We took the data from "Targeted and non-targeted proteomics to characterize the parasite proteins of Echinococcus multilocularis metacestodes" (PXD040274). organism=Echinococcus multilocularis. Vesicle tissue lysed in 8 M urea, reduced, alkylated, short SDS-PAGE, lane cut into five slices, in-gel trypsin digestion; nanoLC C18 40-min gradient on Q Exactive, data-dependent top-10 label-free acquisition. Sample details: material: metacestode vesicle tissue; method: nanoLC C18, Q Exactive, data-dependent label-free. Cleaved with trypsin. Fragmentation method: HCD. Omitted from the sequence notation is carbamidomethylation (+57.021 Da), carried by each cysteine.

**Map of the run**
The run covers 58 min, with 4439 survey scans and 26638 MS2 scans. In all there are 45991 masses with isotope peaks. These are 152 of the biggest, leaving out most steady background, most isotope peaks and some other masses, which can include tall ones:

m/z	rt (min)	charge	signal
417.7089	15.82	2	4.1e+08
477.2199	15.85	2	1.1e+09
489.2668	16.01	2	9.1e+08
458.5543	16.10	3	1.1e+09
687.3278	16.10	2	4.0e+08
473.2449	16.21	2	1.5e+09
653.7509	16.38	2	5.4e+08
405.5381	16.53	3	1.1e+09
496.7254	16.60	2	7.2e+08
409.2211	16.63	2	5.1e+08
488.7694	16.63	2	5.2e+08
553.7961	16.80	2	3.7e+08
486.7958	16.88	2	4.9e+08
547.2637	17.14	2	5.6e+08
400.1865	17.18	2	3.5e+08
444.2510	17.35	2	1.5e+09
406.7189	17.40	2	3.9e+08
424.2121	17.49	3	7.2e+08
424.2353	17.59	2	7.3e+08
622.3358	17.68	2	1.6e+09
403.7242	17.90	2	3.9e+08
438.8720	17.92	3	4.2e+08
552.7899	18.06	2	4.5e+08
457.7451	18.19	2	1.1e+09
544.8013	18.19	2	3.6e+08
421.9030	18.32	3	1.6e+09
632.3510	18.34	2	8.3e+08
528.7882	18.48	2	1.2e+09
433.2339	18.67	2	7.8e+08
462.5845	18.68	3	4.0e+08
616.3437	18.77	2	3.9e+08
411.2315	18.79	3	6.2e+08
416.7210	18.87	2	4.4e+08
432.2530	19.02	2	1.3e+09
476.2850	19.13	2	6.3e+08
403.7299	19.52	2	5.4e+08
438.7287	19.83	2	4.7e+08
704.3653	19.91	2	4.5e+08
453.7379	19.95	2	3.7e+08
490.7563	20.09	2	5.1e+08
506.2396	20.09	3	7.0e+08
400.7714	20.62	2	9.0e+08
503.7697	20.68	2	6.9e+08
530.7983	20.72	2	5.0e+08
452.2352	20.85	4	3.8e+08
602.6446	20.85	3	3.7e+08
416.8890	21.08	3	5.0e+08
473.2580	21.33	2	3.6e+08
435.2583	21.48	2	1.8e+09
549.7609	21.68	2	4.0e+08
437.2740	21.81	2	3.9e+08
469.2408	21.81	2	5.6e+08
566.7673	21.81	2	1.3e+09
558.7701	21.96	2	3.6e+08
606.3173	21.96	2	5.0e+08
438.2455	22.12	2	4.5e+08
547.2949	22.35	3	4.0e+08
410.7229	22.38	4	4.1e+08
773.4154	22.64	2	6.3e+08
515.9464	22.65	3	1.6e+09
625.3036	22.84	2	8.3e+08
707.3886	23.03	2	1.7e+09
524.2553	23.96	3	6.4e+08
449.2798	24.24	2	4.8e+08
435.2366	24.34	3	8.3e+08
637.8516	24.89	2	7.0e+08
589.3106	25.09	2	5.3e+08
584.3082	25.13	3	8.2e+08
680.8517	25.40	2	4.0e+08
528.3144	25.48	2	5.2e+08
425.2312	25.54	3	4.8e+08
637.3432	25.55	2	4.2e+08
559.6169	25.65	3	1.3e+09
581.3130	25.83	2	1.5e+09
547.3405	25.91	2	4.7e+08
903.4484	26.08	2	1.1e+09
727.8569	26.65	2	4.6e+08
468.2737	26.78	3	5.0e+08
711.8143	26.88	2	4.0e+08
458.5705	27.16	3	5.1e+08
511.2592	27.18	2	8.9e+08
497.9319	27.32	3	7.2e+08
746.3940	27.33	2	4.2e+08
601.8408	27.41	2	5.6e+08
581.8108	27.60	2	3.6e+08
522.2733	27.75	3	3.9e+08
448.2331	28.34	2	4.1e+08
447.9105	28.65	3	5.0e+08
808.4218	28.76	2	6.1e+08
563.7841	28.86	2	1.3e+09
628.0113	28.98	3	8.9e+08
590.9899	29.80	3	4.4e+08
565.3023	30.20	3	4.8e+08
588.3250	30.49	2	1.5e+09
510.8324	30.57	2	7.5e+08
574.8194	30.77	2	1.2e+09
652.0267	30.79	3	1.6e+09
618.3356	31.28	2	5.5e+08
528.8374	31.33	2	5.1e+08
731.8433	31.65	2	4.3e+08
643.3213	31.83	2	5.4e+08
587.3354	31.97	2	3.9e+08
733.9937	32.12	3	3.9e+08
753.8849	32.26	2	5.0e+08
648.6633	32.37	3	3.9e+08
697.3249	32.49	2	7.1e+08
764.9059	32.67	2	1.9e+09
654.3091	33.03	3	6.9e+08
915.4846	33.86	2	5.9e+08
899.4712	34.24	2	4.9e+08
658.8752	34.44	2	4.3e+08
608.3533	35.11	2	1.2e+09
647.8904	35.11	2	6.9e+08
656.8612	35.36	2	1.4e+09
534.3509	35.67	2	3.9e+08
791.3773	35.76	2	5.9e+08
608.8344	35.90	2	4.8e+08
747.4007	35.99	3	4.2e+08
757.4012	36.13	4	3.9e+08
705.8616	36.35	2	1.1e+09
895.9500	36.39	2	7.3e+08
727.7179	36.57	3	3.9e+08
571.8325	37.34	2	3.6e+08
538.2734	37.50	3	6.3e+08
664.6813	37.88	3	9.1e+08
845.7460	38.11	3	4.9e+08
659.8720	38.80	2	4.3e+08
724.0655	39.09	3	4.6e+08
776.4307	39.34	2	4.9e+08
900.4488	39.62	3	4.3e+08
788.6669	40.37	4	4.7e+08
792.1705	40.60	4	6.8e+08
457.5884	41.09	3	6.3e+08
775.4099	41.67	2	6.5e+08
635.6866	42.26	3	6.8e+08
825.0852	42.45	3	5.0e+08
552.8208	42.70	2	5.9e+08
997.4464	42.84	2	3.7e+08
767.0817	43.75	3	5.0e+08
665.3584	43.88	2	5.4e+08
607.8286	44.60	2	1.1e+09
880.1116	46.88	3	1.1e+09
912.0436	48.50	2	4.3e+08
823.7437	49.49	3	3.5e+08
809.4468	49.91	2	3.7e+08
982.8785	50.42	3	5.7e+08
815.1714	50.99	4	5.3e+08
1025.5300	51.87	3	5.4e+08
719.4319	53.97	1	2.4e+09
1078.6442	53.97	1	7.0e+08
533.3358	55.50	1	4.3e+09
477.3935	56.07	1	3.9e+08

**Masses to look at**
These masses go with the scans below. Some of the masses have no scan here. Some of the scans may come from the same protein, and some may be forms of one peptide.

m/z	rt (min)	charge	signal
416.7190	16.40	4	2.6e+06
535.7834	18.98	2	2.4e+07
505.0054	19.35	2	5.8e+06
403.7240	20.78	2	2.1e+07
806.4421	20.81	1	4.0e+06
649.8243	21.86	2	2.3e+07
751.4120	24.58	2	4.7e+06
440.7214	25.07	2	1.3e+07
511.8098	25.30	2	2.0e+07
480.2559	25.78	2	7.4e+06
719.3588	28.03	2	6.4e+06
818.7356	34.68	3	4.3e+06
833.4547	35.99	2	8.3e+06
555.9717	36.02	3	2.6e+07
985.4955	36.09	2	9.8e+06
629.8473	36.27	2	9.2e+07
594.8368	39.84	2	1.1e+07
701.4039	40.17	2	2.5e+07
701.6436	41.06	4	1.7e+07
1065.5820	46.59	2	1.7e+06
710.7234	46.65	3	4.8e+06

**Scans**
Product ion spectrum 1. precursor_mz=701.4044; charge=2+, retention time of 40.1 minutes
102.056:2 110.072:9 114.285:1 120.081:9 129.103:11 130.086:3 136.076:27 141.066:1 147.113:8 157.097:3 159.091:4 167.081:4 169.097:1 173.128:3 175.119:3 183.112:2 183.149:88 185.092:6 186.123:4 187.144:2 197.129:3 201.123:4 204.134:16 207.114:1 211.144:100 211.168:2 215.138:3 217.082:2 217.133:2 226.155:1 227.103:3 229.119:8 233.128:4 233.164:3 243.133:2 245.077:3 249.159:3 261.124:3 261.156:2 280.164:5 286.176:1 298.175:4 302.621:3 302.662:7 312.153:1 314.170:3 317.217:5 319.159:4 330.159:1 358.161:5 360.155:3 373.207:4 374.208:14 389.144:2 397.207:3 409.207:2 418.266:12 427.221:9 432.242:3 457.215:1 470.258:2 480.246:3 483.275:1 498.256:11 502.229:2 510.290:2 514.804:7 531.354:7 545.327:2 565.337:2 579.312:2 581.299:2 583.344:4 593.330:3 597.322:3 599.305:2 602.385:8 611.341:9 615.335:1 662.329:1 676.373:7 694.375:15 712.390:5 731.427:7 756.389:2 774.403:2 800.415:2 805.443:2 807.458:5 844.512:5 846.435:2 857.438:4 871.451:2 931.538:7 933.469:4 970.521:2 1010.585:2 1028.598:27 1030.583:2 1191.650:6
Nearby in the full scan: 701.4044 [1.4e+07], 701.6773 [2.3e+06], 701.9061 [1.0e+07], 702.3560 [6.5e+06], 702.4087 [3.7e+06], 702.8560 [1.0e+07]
Ions assigned: {"102.056": "imm(E)", "129.103": "y1-H2O", "130.086": "y1-NH3", "136.076": "imm(Y)", "147.113": "y1", "157.097": "internal PS-CO", "167.081": "internal PS-H2O", "173.128": "internal SL-CO", "183.112": "internal SL-H2O", "183.149": "a2", "185.092": "internal PS", "186.123": "y2-H2O", "187.144": "internal LT-CO", "197.129": "internal LT-H2O", "201.123": "internal SL", "204.134": "y2", "211.144": "b2", "215.138": "internal LT", "233.128": "internal YP-CO", "243.133": "internal LE", "261.124": "internal YP", "280.164": "internal PSL-H2O", "286.176": "internal ALT", "298.175": "internal PSL", "314.170": "internal LEA", "317.217": "y3", "374.208": "b3", "418.266": "y4", "427.221": "internal PSLE", "498.256": "internal PSLEA", "514.804": "y10^2", "531.354": "y5", "602.385": "y6", "611.341": "internal PSLEAL", "731.427": "y7", "800.415": "b7", "844.512": "y8", "871.451": "b8", "931.538": "y9", "1010.585": "y10-H2O", "1028.598": "y10", "1191.650": "y11"}
Top candidate: PLYPSLEALTIGK (almost certain, 99%)
From: Syndecan binding protein syntenin (EmuJ_000453900, A0A068Y2H8)

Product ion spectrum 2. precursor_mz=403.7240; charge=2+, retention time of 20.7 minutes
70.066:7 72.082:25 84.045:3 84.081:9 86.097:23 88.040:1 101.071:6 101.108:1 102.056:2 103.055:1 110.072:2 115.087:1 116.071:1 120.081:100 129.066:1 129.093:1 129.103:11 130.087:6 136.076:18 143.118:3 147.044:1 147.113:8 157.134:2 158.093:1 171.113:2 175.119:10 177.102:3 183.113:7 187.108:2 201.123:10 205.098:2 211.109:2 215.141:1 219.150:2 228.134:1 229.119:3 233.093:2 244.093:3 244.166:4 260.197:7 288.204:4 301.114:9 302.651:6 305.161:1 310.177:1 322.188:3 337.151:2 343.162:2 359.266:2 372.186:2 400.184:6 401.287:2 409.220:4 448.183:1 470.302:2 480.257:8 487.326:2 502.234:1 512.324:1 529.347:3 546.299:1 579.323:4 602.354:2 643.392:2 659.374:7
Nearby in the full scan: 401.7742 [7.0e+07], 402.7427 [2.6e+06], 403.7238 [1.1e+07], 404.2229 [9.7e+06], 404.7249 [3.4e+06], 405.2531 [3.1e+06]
Ions assigned: {"72.082": "imm(V)", "84.045": "imm(Q-NH3)", "84.081": "imm(K-NH3)", "86.097": "imm(L/I)", "88.040": "imm(D)", "101.071": "imm(Q)", "101.108": "imm(K)", "120.081": "imm(F)", "129.103": "y1-H2O", "130.087": "y1-NH3", "147.113": "y1", "177.102": "a2", "205.098": "b2", "228.134": "internal QV", "244.093": "internal DQ", "244.166": "y4^2", "260.197": "y2", "301.114": "internal GDQ", "343.162": "internal DQV", "359.266": "y3", "400.184": "internal GDQV", "448.183": "b4", "470.302": "y4-NH3", "487.326": "y4", "602.354": "y5", "659.374": "y6"}
Top candidate: FGDQVLK (almost certain, 99%)
From: Syndecan binding protein syntenin (EmuJ_000453900, A0A068Y2H8)

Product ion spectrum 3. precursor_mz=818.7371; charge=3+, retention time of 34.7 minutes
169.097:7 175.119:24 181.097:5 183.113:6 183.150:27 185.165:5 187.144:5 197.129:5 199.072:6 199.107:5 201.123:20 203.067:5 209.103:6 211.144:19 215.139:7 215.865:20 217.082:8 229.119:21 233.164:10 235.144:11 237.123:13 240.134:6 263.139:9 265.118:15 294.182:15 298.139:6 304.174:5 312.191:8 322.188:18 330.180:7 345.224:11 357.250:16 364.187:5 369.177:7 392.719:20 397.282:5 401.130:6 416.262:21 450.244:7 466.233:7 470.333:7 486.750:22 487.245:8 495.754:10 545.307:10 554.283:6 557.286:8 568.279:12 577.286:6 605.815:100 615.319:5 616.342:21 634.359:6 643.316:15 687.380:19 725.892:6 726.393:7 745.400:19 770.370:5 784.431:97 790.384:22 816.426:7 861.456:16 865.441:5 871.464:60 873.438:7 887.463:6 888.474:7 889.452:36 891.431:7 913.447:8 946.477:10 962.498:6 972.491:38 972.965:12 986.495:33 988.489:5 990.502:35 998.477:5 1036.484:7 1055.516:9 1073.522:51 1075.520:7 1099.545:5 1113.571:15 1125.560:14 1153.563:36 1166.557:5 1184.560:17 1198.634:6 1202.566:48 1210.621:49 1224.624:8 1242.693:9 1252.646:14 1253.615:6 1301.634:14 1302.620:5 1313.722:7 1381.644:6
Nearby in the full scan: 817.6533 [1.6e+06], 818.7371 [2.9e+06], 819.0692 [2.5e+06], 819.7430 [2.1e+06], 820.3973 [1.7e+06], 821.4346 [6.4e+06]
Ions assigned: {"169.097": "internal PA", "175.119": "y1", "183.113": "internal VT-H2O", "199.072": "b2-NH3", "201.123": "internal VT", "203.067": "internal SD", "217.082": "internal ES", "229.119": "internal VE", "235.144": "internal YV-CO", "237.123": "internal TY-CO", "240.134": "internal PAA", "263.139": "internal YV", "265.118": "internal TY", "345.224": "y3", "364.187": "internal VTY", "369.177": "internal PAAE", "392.719": "y8^2", "416.262": "y4", "486.750": "b9-H2O^2", "487.245": "b9-NH3^2", "495.754": "b9^2", "545.307": "y5", "568.279": "b10-H2O^2", "577.286": "b10^2", "615.319": "a6", "616.342": "y6", "643.316": "b6", "687.380": "y7", "784.431": "y8", "790.384": "b7", "861.456": "a8", "871.464": "y9", "889.452": "b8", "972.491": "b9-H2O", "986.495": "y10", "990.502": "b9", "1055.516": "y11-H2O", "1073.522": "y11", "1153.563": "b10", "1184.560": "y12-H2O", "1202.566": "y12", "1301.634": "y13"}
Top candidate: SQDRGVFVTYVESDSPAAEAGLR (almost certain, 99%)
From: Syndecan binding protein syntenin (EmuJ_000453900, A0A068Y2H8)
Probable second peptide in the scan: ALHAGLALSTDDLPIK [z=2] - b3 322.188, y3 357.250, b5 450.244, y4 470.333, y8 888.474, y12 1242.693

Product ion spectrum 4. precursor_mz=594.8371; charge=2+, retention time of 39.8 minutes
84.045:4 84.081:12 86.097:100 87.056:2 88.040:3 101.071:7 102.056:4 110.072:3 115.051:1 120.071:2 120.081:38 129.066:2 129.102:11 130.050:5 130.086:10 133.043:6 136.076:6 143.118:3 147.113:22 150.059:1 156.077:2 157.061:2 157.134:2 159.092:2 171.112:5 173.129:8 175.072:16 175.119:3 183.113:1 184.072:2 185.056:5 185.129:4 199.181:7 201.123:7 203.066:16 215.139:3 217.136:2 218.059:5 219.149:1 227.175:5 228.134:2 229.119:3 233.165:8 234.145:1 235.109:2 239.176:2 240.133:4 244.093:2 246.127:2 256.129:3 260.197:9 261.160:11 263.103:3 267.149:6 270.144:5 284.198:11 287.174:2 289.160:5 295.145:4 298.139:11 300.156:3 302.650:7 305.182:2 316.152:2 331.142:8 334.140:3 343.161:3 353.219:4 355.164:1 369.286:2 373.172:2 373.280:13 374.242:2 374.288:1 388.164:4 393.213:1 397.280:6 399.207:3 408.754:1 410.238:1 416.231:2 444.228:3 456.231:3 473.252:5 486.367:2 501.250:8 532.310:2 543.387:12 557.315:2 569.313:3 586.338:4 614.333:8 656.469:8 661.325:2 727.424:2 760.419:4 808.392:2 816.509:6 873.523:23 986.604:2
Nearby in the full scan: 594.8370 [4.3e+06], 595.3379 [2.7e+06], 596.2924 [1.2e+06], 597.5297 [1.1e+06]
Ions assigned: {"84.081": "imm(K-NH3)", "86.097": "imm(L/I)", "88.040": "a1", "129.102": "y1-H2O", "130.086": "y1-NH3", "133.043": "imm(C(cam))", "143.118": "internal LG-CO", "147.113": "y1", "171.112": "internal LG", "173.129": "internal SL-CO", "175.072": "a2", "183.113": "internal SL-H2O", "185.056": "b2-H2O", "199.181": "internal IL-CO", "201.123": "internal SL", "203.066": "b2", "218.059": "internal GC", "227.175": "internal IL", "260.197": "y2", "284.198": "internal LGI", "298.139": "b3-H2O", "316.152": "b3", "331.142": "internal LGC", "355.164": "b4-H2O", "373.172": "b4", "373.280": "y3", "388.164": "internal GCLG", "397.280": "internal LGIL", "408.754": "y7^2", "444.228": "internal LGCL", "486.367": "y4", "543.387": "y5", "656.469": "y6", "816.509": "y7", "873.523": "y8", "986.604": "y9"}
Top candidate: DSLGCLGILIK (almost certain, 99%)
From: Syndecan binding protein syntenin (EmuJ_000453900, A0A068Y2H8)

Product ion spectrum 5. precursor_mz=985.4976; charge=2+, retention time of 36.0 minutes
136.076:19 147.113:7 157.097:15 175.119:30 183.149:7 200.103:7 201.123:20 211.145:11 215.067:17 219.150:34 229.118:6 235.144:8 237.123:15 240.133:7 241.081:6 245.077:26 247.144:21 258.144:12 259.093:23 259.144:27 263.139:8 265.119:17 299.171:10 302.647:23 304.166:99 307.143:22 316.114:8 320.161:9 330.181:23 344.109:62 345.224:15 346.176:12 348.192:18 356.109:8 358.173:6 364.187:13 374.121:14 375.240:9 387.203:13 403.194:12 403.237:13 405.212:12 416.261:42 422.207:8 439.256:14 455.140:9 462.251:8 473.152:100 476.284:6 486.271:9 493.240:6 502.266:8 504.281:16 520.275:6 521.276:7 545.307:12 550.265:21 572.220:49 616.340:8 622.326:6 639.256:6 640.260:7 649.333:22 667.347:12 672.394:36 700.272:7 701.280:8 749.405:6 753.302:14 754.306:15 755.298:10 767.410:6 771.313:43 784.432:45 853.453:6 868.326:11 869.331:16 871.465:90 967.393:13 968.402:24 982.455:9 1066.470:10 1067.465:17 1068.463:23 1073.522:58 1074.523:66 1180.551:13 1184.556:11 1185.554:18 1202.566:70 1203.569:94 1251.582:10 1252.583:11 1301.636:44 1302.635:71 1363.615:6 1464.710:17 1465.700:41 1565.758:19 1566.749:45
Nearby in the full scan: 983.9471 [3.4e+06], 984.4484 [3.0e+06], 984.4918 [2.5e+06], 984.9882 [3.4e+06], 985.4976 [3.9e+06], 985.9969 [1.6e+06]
Ions assigned: {"136.076": "imm(Y)", "157.097": "b2", "175.119": "y1", "240.133": "internal PAA", "304.166": "b3", "330.181": "internal FVT-H2O", "345.224": "y3", "346.176": "internal VTY-H2O", "348.192": "internal FVT", "364.187": "internal VTY", "375.240": "a4", "403.237": "b4", "416.261": "y4", "476.284": "a5", "486.271": "b5-H2O", "504.281": "b5", "545.307": "y5", "616.340": "y6", "649.333": "b6-H2O", "667.347": "b6", "767.410": "y8-NH3", "784.432": "y8", "853.453": "y9-H2O", "871.465": "y9", "1073.522": "y11", "1074.523": "y11 M+1", "1184.556": "b11", "1185.554": "b11 M+1", "1202.566": "y12", "1203.569": "y12 M+1", "1301.636": "y13", "1302.635": "y13 M+1", "1464.710": "y14", "1565.758": "y15", "1566.749": "y15 M+1"}
Top candidate: GVFVTYVESDSPAAEAGLR as its M+2 isotope (almost certain, 99%)
From: Syndecan binding protein syntenin (EmuJ_000453900, A0A068Y2H8)

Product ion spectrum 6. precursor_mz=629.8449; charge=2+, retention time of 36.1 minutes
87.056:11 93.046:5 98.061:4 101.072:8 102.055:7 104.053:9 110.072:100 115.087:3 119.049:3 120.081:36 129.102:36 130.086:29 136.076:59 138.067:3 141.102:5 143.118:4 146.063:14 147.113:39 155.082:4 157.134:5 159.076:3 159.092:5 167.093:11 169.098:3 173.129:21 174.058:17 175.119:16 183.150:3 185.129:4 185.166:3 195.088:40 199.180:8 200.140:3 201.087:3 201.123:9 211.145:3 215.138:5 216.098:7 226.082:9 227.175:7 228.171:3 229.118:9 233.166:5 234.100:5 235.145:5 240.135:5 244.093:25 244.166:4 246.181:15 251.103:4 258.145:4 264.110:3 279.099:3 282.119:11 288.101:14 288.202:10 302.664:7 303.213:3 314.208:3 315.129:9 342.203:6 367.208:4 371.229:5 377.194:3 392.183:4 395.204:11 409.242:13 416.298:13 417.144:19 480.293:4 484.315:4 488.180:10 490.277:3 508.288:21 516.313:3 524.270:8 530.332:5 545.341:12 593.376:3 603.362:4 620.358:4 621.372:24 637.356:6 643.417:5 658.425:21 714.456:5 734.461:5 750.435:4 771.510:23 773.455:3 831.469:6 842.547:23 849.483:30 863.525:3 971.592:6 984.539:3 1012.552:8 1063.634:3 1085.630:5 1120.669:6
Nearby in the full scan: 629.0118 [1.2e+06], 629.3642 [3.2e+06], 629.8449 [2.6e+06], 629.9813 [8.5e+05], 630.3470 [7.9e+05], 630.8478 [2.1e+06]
Ions assigned: {"87.056": "imm(N)", "102.055": "imm(E)", "104.053": "imm(M)", "129.102": "y1-H2O", "130.086": "y1-NH3", "146.063": "a1", "147.113": "y1", "174.058": "b1", "288.101": "b2", "303.213": "y2", "315.129": "internal NEA", "416.298": "y3", "417.144": "b3", "488.180": "b4", "545.341": "y4", "658.425": "y5", "771.510": "y6", "842.547": "y7", "971.592": "y8", "1085.630": "y9"}
Top candidate: (ac)-MNEALLELRK (almost certain, 99%)
From: ER membrane protein complex subunit 2 (EmuJ_000929900, A0A068YE94)
Probable second peptide in the scan: HGSLLLLDYVK [z=2] - b2 195.088, y2 246.181, b3 282.119, b4 395.204, y3 409.242, b5 508.288, y4 524.270, b6 621.372, y5 637.356, b7 734.461, y6 750.435, b8 849.483, y7 863.525, b9 1012.552, y9 1063.634, y10 1120.669

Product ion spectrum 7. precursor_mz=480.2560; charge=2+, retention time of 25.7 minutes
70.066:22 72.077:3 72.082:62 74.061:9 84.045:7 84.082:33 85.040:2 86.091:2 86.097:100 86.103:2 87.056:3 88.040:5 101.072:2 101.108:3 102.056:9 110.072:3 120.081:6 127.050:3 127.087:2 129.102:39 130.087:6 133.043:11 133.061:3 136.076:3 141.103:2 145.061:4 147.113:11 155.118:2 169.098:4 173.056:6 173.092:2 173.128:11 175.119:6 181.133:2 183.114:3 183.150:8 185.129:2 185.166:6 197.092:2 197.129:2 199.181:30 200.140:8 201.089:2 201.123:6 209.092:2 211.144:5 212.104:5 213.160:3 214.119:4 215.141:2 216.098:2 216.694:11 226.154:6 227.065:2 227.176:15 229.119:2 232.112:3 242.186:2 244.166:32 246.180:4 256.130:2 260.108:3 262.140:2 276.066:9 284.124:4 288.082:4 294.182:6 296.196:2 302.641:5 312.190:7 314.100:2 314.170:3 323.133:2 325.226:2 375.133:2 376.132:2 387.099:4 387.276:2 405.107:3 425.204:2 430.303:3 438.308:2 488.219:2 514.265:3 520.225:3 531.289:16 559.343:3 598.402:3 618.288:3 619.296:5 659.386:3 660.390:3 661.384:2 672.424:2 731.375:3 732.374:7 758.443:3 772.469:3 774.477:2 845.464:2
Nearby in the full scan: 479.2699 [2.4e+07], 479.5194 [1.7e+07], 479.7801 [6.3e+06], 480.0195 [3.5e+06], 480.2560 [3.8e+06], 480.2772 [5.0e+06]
Ions assigned: {"72.082": "imm(V)", "84.045": "imm(E-H2O)", "84.082": "imm(K-NH3)", "86.097": "imm(L/I)", "88.040": "a1", "101.108": "imm(K)", "102.056": "imm(E)", "129.102": "y1-H2O", "130.087": "y1-NH3", "145.061": "a2", "147.113": "y1", "173.056": "b2", "246.180": "y2", "288.082": "b3", "314.170": "internal IEA", "430.303": "y4", "559.343": "y5", "672.424": "y6"}
Top candidate: DGDIEAIVK (almost certain, 99%)
From: Syndecan binding protein syntenin (EmuJ_000453900, A0A068Y2H8)
Probable second peptide in the scan: KVPLTVEDCVIKPGTTR [z=4] - y1 175.119, b3 325.226, b4 438.308, y5 531.289, y6 659.386, y7 772.469

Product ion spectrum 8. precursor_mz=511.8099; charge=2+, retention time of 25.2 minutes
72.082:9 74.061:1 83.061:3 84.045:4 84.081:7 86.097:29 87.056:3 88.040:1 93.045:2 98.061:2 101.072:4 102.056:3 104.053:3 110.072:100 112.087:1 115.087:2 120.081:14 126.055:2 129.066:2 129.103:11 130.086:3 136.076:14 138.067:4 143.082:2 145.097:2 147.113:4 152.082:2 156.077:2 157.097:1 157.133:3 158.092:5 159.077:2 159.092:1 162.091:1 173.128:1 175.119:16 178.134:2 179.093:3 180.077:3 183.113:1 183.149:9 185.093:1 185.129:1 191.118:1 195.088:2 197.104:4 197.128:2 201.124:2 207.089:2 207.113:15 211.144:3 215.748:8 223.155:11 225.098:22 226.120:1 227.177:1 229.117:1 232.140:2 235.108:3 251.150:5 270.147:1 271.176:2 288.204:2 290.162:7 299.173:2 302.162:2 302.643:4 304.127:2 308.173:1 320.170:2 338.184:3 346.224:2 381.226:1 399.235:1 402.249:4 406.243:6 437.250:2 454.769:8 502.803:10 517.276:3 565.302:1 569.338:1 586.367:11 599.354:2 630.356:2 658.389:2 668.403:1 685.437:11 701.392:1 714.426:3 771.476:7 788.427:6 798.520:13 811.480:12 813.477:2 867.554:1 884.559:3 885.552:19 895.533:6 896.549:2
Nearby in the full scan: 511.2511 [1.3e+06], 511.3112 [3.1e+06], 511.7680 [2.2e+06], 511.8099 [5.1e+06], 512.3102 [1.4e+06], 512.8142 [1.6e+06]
Ions assigned: {"72.082": "imm(V)", "84.045": "imm(Q-NH3)", "86.097": "imm(L/I)", "101.072": "imm(Q)", "110.072": "imm(H)", "112.087": "imm(R-NH3)", "129.103": "internal VG-CO", "157.097": "internal VG", "158.092": "y1-NH3", "173.128": "internal SL-CO", "175.119": "y1", "183.113": "internal SL-H2O", "197.104": "a2", "201.124": "internal SL", "207.089": "b2-H2O", "225.098": "b2", "271.176": "y2-NH3", "288.204": "y2", "299.173": "internal GLQ", "320.170": "b3-H2O", "338.184": "b3", "399.235": "y3-NH3", "437.250": "b4", "502.803": "prec-H2O^2", "569.338": "y5-NH3", "586.367": "y5", "668.403": "y6-NH3", "685.437": "y6", "798.520": "y7", "885.552": "y8"}
Top candidate: HSLVGLQLR (almost certain, 99%)
From: Syndecan binding protein syntenin (EmuJ_000453900, A0A068Y2H8)

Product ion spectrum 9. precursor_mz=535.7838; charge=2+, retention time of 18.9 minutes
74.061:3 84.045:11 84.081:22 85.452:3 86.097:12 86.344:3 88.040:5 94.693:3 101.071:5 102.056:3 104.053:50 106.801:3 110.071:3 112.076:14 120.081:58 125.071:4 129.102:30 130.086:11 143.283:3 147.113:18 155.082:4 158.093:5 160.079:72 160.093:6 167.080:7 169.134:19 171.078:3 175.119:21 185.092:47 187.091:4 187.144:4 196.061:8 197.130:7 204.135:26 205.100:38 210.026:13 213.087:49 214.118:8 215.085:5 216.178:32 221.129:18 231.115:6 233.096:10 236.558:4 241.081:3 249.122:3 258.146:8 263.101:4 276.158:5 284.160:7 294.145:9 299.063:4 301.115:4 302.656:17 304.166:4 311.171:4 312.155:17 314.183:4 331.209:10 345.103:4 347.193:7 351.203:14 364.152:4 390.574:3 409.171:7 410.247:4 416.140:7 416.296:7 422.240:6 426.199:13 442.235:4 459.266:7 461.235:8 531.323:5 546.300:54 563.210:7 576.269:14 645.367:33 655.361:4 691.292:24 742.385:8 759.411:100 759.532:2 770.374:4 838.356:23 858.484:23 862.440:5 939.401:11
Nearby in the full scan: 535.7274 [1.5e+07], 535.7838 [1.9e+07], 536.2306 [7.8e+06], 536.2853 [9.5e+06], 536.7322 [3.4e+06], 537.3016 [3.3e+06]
Ions assigned: {"84.045": "imm(Q-NH3)", "88.040": "a1", "101.071": "imm(Q)", "158.093": "y1-NH3", "175.119": "y1", "185.092": "a2", "213.087": "b2", "284.160": "a3", "294.145": "b3-H2O", "311.171": "internal PVN", "312.155": "b3", "314.183": "y3-NH3", "331.209": "y3", "409.171": "b4-NH3", "426.199": "b4", "459.266": "y4", "546.300": "y5", "645.367": "y6", "742.385": "y7-NH3", "759.411": "y7", "858.484": "y8"}
Top candidate: DPVNVSQGVR (almost certain, 99%)
From: Syndecan binding protein syntenin (EmuJ_000453900, A0A068Y2H8)
Probable second peptide in the scan: MTFDDNAEK [z=2] - y1 147.113, b2 233.096, y2 276.158, y3 347.193, y4 461.235, y6 691.292, y7 838.356, y8 939.401

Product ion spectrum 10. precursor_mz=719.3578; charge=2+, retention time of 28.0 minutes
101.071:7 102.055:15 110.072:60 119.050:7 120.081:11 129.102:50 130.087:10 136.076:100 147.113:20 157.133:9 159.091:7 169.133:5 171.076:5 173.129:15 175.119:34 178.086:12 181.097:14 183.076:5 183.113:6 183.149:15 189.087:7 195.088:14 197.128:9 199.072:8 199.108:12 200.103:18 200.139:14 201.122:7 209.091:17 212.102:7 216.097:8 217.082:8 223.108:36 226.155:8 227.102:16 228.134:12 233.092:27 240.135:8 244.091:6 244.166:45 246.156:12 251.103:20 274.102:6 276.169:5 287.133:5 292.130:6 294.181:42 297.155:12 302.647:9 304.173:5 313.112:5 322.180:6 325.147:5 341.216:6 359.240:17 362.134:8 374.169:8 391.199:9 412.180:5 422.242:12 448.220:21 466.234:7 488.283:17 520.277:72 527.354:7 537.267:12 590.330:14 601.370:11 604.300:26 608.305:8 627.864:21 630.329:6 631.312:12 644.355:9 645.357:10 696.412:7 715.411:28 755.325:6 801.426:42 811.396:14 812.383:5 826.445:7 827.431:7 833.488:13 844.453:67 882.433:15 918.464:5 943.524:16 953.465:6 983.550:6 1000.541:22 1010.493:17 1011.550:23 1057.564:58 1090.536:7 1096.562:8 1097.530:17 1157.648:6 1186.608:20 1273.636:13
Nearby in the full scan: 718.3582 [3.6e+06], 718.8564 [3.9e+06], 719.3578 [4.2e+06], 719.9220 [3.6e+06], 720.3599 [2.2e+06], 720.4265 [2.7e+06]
Ions assigned: {"102.055": "imm(E)", "136.076": "imm(Y)", "175.119": "y1", "223.108": "a2", "233.092": "b2-H2O", "244.091": "internal EGG", "246.156": "y2", "251.103": "b2", "274.102": "internal SEG", "359.240": "y3", "362.134": "b3-H2O", "488.283": "y4", "520.277": "y10-H2O^2", "601.370": "y5", "715.411": "y6", "826.445": "y7-H2O", "827.431": "y7-NH3", "844.453": "y7", "943.524": "y8", "1000.541": "y9", "1057.564": "y10", "1186.608": "y11", "1273.636": "y12"}
Top candidate: YSEGGVENLELAR as its M+1 isotope (almost certain, 99%)
From: ER membrane protein complex subunit 2 (EmuJ_000929900, A0A068YE94)

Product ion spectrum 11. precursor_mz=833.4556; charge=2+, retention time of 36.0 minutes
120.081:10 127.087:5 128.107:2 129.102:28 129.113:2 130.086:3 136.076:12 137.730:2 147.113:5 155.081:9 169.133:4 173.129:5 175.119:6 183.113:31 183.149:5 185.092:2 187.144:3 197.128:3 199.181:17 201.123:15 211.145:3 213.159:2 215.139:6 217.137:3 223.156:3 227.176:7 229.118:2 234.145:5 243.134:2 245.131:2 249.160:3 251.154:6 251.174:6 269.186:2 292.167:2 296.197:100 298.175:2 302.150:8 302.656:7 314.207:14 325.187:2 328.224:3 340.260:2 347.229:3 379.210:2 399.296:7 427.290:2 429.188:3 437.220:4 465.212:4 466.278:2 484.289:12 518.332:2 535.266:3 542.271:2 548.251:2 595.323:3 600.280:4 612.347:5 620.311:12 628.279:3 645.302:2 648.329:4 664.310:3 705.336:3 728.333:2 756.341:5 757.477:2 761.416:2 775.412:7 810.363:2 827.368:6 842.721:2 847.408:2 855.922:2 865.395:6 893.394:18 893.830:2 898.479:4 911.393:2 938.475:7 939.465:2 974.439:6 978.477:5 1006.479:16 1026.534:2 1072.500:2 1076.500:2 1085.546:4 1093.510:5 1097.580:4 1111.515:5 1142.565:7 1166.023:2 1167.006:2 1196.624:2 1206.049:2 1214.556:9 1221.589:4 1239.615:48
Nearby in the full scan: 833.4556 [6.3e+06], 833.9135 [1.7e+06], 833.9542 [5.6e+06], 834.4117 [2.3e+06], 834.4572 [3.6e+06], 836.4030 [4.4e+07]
Ions assigned: {"120.081": "imm(F)", "127.087": "internal PG-CO", "129.102": "y1-H2O", "130.086": "y1-NH3", "136.076": "imm(Y)", "147.113": "y1", "155.081": "internal PG", "173.129": "a2", "183.113": "b2-H2O", "183.149": "internal IP-CO", "187.144": "internal TL-CO", "197.128": "internal TL-H2O", "199.181": "internal LI-CO", "201.123": "b2", "211.145": "internal IP", "215.139": "internal TL", "227.176": "internal LI", "234.145": "y2", "296.197": "b3-H2O", "302.150": "internal PGF", "314.207": "b3", "328.224": "internal TLI", "347.229": "y3", "379.210": "internal QHL", "399.296": "a4", "427.290": "b4", "429.188": "internal YQH", "465.212": "internal PGFY", "466.278": "y4-H2O", "484.289": "y4", "542.271": "internal YQHL", "595.323": "y5-NH3", "612.347": "y5", "620.311": "y10^2", "628.279": "internal PGFYY", "756.341": "internal PGFYYQ", "775.412": "y6", "938.475": "y7", "1085.546": "y8", "1142.565": "y9", "1239.615": "y10"}
Top candidate: VTLIPGFYYQHLSK (almost certain, 99%)
From: Syndecan binding protein syntenin (EmuJ_000453900, A0A068Y2H8)

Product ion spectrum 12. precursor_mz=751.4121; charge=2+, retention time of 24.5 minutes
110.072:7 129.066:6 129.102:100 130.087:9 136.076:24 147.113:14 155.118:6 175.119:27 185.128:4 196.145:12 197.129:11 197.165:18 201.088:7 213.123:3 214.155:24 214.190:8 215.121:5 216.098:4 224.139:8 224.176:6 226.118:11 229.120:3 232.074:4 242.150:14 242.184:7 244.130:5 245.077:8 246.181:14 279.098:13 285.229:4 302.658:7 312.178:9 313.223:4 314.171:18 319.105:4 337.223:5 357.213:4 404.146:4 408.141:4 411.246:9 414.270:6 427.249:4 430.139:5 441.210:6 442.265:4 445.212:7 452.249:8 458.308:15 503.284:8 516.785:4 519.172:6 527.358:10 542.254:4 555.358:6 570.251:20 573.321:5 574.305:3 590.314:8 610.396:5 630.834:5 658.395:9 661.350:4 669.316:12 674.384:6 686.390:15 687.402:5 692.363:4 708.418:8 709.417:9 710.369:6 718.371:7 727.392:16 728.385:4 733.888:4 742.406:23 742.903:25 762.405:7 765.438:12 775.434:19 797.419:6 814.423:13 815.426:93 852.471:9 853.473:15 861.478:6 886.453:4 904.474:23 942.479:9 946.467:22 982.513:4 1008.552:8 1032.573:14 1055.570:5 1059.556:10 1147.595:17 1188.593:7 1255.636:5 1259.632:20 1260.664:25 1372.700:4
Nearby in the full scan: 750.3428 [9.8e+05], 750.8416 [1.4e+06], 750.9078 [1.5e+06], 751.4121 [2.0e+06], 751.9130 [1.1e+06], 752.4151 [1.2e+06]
Ions assigned: {"175.119": "y1", "214.155": "a2", "224.139": "b2-H2O", "242.150": "b2", "337.223": "b3-H2O", "357.213": "internal LDK", "452.249": "b4-H2O", "458.308": "y4", "516.785": "y9^2", "574.305": "y10^2", "630.834": "y11^2", "674.384": "y6", "710.369": "b6-NH3", "727.392": "b6", "742.406": "prec-H2O^2", "742.903": "prec-NH3^2", "775.434": "y7", "886.453": "y8-H2O", "904.474": "y8", "1032.573": "y9", "1147.595": "y10", "1260.664": "y11"}
Top candidate: QILDKETTDVIAR (almost certain, 98%)
From: ER membrane protein complex subunit 2 (EmuJ_000929900, A0A068YE94)
Probable second peptide in the scan: KIAELMPGASGAEVK [z=2] - y1 147.113, y2 246.181, b3 313.223, b4 442.265, y5 503.284, y6 590.314, y7 661.350, b6 686.390, y8 718.371, y9 815.426, y10 946.467, y11 1059.556, y12 1188.593, b13 1255.636, y13 1259.632

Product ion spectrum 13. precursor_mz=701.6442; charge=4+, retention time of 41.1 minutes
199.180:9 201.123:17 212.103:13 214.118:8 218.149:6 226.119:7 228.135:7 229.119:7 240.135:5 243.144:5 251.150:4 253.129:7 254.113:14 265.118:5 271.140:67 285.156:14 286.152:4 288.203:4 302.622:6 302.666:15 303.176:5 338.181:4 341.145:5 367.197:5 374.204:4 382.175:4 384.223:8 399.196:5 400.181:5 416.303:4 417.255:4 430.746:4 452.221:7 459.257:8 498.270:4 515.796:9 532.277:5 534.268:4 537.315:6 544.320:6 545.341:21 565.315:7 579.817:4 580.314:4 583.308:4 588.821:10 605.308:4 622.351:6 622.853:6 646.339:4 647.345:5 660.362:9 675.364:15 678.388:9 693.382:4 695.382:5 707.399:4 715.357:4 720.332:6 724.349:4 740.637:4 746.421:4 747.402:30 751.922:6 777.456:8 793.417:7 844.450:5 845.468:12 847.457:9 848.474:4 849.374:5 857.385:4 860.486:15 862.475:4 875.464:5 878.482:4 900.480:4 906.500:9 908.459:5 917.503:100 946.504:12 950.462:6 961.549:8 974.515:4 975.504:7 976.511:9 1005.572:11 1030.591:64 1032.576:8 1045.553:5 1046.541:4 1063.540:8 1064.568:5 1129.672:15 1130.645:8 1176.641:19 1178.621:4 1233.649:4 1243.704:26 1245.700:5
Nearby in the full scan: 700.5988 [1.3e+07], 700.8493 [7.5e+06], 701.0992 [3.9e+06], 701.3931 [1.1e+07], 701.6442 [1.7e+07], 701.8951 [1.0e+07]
Ions assigned: {"201.123": "internal LS", "214.118": "internal VN", "228.135": "internal IN", "229.119": "internal VE", "243.144": "a3", "251.150": "internal HL", "253.129": "b3-H2O", "254.113": "b3-NH3", "271.140": "b3", "285.156": "internal NGI", "288.203": "y2", "338.181": "internal SHL", "367.197": "b4-NH3", "374.204": "y6^2", "384.223": "b4", "399.196": "internal NGIN", "400.181": "internal EVNG", "416.303": "y3", "430.746": "y7^2", "459.257": "y8^2", "515.796": "y9^2", "545.341": "y4", "579.817": "b11-H2O^2", "580.314": "b11-NH3^2", "588.821": "b11^2", "622.351": "y11^2", "622.853": "y11^2 M+1", "660.362": "y5", "695.382": "b13^2", "707.399": "y13^2", "747.402": "y6", "860.486": "y7", "878.482": "y16^2", "900.480": "y8-NH3", "917.503": "y8", "1030.591": "y9", "1129.672": "y10", "1176.641": "b11", "1243.704": "y11"}
Top candidate: NGVLINSHLVEVNGINVLGLSDEKIR as its M+1 isotope (almost certain, 99%)
From: Syndecan binding protein syntenin (EmuJ_000453900, A0A068Y2H8)

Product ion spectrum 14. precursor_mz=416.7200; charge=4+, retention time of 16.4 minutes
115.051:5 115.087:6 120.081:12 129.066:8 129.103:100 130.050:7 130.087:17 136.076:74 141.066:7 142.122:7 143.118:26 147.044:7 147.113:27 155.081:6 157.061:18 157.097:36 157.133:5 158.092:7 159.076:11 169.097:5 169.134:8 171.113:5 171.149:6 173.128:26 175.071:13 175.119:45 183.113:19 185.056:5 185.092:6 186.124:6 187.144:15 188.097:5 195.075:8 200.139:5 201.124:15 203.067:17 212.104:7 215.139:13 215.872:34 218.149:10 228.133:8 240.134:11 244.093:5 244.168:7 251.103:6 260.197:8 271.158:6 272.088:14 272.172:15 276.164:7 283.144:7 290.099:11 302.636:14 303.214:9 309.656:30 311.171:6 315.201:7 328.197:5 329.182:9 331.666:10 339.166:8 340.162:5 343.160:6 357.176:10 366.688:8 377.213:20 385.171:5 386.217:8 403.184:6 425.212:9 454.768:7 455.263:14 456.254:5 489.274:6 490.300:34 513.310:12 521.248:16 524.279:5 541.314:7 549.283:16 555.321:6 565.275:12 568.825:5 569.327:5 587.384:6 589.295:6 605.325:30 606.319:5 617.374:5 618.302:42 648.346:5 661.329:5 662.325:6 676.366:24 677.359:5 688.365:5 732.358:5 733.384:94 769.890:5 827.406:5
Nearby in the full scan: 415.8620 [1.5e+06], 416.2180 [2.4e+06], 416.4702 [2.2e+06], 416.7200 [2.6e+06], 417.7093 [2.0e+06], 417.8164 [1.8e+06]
Ions assigned: {"120.081": "b2-H2O^2", "158.092": "y1-NH3", "175.119": "y1", "240.134": "b2-NH3", "276.164": "y2", "311.171": "b7^3", "331.666": "b5^2", "386.217": "b3-H2O", "662.325": "b5"}
Top candidate: KQFEERIAAWETR (less likely, 30%)
From: Dynein heavy chain (EmuJ_000475900, A0A068Y5S8), if the peptide is right

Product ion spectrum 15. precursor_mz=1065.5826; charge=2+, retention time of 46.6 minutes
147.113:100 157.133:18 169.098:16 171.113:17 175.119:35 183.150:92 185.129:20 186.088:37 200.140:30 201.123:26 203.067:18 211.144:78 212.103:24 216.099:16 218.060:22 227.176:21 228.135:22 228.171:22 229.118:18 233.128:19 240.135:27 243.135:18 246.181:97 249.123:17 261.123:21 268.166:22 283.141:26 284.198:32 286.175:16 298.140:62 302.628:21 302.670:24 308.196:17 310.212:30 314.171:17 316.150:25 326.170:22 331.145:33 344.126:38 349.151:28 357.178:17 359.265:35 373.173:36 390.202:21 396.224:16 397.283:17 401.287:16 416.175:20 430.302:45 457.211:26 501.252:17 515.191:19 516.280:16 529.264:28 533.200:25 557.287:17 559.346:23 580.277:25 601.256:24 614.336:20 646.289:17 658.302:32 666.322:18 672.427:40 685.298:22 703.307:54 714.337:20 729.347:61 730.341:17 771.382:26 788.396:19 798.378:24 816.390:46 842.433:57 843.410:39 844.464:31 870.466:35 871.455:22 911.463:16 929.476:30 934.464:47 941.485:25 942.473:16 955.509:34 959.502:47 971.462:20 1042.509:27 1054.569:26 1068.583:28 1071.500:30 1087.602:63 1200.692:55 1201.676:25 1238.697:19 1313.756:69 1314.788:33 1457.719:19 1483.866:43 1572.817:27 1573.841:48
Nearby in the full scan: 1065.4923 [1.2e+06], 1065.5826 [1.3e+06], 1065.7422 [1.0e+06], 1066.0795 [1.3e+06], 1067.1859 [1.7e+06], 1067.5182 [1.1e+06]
Ions assigned: {"147.113": "y1", "203.067": "b2", "228.171": "y2-H2O", "246.181": "y2", "284.198": "internal LGI", "298.140": "b3-H2O", "314.171": "internal IEA", "316.150": "b3", "331.145": "internal LGC", "359.265": "y3", "373.173": "b4", "397.283": "internal LGIL", "416.175": "internal KDGD", "430.302": "y4", "515.191": "b5-H2O", "533.200": "b5", "559.346": "y5", "646.289": "b6", "672.427": "y6", "685.298": "b7-H2O", "703.307": "b7", "788.396": "a8", "798.378": "b8-H2O", "816.390": "b8", "844.464": "y8", "911.463": "b9-H2O", "929.476": "b9", "941.485": "y9-H2O", "942.473": "y9-NH3", "959.502": "y9", "1087.602": "y10", "1200.692": "y11", "1313.756": "y12", "1457.719": "b14", "1483.866": "y14"}
Top candidate: DSLGCLGILIKDGDIEAIVK as its M+1 isotope (almost certain, 99%)
From: Syndecan binding protein syntenin (EmuJ_000453900, A0A068Y2H8)

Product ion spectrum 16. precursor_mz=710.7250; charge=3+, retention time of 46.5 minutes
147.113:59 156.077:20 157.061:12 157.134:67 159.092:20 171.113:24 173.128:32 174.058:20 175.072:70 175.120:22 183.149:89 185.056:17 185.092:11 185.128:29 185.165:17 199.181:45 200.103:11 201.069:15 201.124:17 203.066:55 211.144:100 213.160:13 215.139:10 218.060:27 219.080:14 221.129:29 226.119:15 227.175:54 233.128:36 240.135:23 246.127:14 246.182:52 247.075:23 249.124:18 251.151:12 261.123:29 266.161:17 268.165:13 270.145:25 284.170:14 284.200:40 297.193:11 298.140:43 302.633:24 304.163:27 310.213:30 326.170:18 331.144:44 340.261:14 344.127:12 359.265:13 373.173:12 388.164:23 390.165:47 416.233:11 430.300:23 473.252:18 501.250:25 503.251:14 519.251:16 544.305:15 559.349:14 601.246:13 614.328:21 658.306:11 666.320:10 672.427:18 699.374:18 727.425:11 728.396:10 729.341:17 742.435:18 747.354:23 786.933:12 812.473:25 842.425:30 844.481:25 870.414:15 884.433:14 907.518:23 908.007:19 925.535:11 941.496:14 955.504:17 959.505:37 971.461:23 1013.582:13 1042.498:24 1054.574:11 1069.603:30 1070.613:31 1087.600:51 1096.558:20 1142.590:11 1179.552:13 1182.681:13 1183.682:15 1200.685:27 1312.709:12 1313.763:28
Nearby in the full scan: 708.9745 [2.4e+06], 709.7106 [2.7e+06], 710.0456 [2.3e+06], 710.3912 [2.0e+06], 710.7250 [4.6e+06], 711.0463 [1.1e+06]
Ions assigned: {"147.113": "y1", "175.072": "a2", "185.056": "b2-H2O", "203.066": "b2", "246.182": "y2", "298.140": "b3-H2O", "331.144": "internal LGC", "340.261": "internal ILI", "359.265": "y3", "373.173": "b4", "388.164": "internal GCLG", "430.300": "y4", "544.305": "y10^2", "559.349": "y5", "672.427": "y6", "742.435": "y14^2", "844.481": "y8", "907.518": "y17^2", "941.496": "y9-H2O", "959.505": "y9", "1069.603": "y10-H2O", "1070.613": "y10-H2O M+1", "1087.600": "y10", "1182.681": "y11-H2O", "1183.682": "y11-H2O M+1", "1200.685": "y11", "1313.763": "y12"}
Top candidate: DSLGCLGILIKDGDIEAIVK as its M+1 isotope (almost certain, 99%)
From: Syndecan binding protein syntenin (EmuJ_000453900, A0A068Y2H8)

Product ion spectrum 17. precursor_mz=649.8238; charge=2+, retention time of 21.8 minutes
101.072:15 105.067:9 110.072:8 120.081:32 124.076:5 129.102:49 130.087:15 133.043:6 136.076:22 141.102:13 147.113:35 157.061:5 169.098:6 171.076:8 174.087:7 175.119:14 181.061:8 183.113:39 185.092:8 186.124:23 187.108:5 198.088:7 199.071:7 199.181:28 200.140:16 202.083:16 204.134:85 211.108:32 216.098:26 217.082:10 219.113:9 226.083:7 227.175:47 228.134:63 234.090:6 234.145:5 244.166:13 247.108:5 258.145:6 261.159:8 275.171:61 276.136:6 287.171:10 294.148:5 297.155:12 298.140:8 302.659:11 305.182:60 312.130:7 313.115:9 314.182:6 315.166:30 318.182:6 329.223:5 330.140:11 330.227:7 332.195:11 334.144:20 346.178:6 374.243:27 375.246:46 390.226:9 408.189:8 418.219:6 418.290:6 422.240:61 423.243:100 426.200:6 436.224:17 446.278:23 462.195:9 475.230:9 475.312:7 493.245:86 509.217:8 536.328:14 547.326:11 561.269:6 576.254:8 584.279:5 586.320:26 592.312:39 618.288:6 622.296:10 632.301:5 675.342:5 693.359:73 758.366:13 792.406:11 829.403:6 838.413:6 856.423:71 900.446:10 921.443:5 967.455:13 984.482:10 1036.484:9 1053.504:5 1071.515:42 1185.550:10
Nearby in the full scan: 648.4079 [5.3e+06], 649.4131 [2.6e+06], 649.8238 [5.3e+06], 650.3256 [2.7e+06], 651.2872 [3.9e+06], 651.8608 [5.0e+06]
Ions assigned: {"101.072": "imm(Q)", "129.102": "y1-H2O", "130.087": "y1-NH3", "136.076": "imm(Y)", "147.113": "y1", "174.087": "internal NS-CO", "186.124": "y2-H2O", "187.108": "y2-NH3", "198.088": "internal SQ-H2O", "200.140": "a2", "202.083": "internal NS", "204.134": "y2", "211.108": "b2-NH3", "216.098": "internal SQ", "228.134": "b2", "258.145": "internal TVG", "287.171": "a3", "297.155": "b3-H2O", "298.140": "b3-NH3", "305.182": "y3", "312.130": "internal NSQ-H2O", "315.166": "b3", "330.140": "internal NSQ", "426.200": "b4-NH3", "436.224": "y4", "475.230": "y5-H2O", "493.245": "y5", "584.279": "y11-H2O^2", "592.312": "y6", "693.359": "y7", "838.413": "y8-H2O", "856.423": "y8", "967.455": "y9-NH3", "984.482": "y9", "1053.504": "y10-H2O", "1071.515": "y10", "1185.550": "y11"}
Top candidate: INSQYTVGMTGK (almost certain, 99%)
From: Syndecan binding protein syntenin (EmuJ_000453900, A0A068Y2H8)

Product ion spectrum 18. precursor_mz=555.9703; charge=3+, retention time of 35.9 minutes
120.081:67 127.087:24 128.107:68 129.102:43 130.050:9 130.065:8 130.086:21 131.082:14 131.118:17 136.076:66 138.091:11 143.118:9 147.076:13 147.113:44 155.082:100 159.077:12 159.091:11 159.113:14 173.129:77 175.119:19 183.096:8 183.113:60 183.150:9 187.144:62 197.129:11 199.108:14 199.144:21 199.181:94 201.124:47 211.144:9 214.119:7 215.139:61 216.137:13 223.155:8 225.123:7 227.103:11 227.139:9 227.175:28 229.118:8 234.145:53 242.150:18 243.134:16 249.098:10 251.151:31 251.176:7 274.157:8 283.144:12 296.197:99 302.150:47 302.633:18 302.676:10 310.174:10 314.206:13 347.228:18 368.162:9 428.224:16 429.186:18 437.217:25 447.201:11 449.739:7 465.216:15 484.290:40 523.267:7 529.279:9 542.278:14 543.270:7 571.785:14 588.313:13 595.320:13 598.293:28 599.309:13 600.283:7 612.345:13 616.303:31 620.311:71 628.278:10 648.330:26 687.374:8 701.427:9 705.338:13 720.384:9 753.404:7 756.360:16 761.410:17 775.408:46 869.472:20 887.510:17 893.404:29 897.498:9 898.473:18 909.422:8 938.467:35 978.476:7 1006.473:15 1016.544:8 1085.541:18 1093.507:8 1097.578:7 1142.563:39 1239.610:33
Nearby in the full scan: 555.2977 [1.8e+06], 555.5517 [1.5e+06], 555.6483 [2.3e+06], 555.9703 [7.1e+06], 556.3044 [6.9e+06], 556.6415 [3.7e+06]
Same neutral mass as scan 11, in a different charge state and at about the same time. Shared peaks include that scan's y4, y5, y6, y7, y8, y9, y10 and y10^2.
Ions assigned: {"120.081": "imm(F)", "129.102": "y1-H2O", "130.086": "y1-NH3", "136.076": "imm(Y)", "147.113": "y1", "173.129": "a2", "183.113": "b2-H2O", "201.124": "b2", "216.137": "y2-H2O", "234.145": "y2", "296.197": "b3-H2O", "302.150": "internal PGF", "314.206": "b3", "347.228": "y3", "368.162": "internal GFY", "429.186": "internal YQH", "465.216": "internal PGFY", "484.290": "y4", "543.270": "y8^2", "571.785": "y9^2", "595.320": "y5-NH3", "612.345": "y5", "620.311": "y10^2", "628.278": "internal PGFYY", "775.408": "y6", "938.467": "y7", "1085.541": "y8", "1142.563": "y9", "1239.610": "y10"}
Top candidate: VTLIPGFYYQHLSK (almost certain, 99%)
From: Syndecan binding protein syntenin (EmuJ_000453900, A0A068Y2H8)

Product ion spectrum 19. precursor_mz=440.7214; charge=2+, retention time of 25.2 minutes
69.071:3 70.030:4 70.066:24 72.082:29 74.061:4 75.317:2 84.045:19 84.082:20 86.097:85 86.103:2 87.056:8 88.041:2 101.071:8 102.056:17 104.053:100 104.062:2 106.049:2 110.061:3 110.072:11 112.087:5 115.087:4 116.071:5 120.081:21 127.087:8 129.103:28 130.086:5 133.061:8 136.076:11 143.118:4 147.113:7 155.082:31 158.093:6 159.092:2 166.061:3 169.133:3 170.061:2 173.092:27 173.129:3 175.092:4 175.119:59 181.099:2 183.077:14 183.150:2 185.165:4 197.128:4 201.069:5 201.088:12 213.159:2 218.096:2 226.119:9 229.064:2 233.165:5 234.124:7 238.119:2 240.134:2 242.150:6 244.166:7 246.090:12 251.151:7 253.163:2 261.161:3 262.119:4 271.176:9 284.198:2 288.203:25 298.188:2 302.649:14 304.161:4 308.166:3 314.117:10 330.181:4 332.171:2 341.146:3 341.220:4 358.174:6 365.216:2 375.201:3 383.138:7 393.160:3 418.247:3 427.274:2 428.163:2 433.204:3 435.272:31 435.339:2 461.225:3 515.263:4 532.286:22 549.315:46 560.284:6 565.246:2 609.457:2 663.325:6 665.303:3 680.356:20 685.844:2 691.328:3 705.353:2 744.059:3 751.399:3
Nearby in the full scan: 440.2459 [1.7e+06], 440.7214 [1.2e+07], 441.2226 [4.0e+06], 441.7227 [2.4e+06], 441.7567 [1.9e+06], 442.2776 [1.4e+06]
Ions assigned: {"84.045": "imm(E-H2O)", "86.097": "imm(L/I)", "87.056": "imm(N)", "102.056": "a1", "104.053": "imm(M)", "112.087": "imm(R-NH3)", "120.081": "imm(F)", "158.093": "y1-NH3", "173.092": "a2", "175.119": "y1", "183.077": "b2-H2O", "201.088": "b2", "218.096": "internal MN-CO", "233.165": "internal FI-CO", "234.124": "internal NF-CO", "246.090": "internal MN", "261.161": "internal FI", "262.119": "internal NF", "271.176": "y2-NH3", "288.203": "y2", "314.117": "b3-H2O", "332.171": "y5-NH3^2", "375.201": "internal NFI", "393.160": "internal MNF", "418.247": "y3-NH3", "428.163": "b4-H2O", "435.272": "y3", "532.286": "y4-NH3", "549.315": "y4", "663.325": "y5-NH3", "680.356": "y5", "751.399": "y6"}
Top candidate: EAMNFIR (almost certain, 99%)
From: Syndecan binding protein syntenin (EmuJ_000453900, A0A068Y2H8)

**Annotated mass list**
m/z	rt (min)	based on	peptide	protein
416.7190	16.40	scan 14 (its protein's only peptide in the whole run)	KQFEERIAAWETR (only a guess)	Dynein heavy chain (A0A068Y5S8), if the peptide is right (rests on one peptide)
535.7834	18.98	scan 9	DPVNVSQGVR	Syndecan binding protein syntenin (A0A068Y2H8)
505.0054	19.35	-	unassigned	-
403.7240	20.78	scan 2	FGDQVLK	Syndecan binding protein syntenin (A0A068Y2H8)
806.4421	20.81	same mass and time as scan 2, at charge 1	FGDQVLK	Syndecan binding protein syntenin (A0A068Y2H8)
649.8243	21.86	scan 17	INSQYTVGMTGK	Syndecan binding protein syntenin (A0A068Y2H8)
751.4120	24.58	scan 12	QILDKETTDVIAR	ER membrane protein complex subunit 2 (A0A068YE94)
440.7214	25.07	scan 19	EAMNFIR	Syndecan binding protein syntenin (A0A068Y2H8)
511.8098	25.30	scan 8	HSLVGLQLR	Syndecan binding protein syntenin (A0A068Y2H8)
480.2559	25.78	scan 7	DGDIEAIVK	Syndecan binding protein syntenin (A0A068Y2H8)
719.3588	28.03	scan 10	YSEGGVENLELAR as its M+1 isotope	ER membrane protein complex subunit 2 (A0A068YE94)
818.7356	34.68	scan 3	SQDRGVFVTYVESDSPAAEAGLR	Syndecan binding protein syntenin (A0A068Y2H8)
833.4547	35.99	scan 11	VTLIPGFYYQHLSK	Syndecan binding protein syntenin (A0A068Y2H8)
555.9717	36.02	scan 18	VTLIPGFYYQHLSK	Syndecan binding protein syntenin (A0A068Y2H8)
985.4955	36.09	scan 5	GVFVTYVESDSPAAEAGLR as its M+2 isotope	Syndecan binding protein syntenin (A0A068Y2H8)
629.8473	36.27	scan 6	(ac)-MNEALLELRK	ER membrane protein complex subunit 2 (A0A068YE94)
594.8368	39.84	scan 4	DSLGCLGILIK	Syndecan binding protein syntenin (A0A068Y2H8)
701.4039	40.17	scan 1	PLYPSLEALTIGK	Syndecan binding protein syntenin (A0A068Y2H8)
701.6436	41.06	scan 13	NGVLINSHLVEVNGINVLGLSDEKIR as its M+1 isotope	Syndecan binding protein syntenin (A0A068Y2H8)
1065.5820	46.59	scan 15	DSLGCLGILIKDGDIEAIVK as its M+1 isotope	Syndecan binding protein syntenin (A0A068Y2H8)
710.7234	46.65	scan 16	DSLGCLGILIKDGDIEAIVK as its M+1 isotope	Syndecan binding protein syntenin (A0A068Y2H8)

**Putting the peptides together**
- Scans 1, 2, 3, 4, 5, 7, 8, 9, 11, 13, 15, 16, 17, 18 and 19: 13 peptides of Syndecan binding protein syntenin (EmuJ_000453900, A0A068Y2H8). These scans cover residues 2-14, 95-104, 113-170, 195-214, 221-246 and 258-271 of its 288 residues.
- Scans 6, 10 and 12: 3 peptides of ER membrane protein complex subunit 2 (EmuJ_000929900, A0A068YE94). These scans cover residues 1-10, 101-113 and 189-201 of its 354 residues.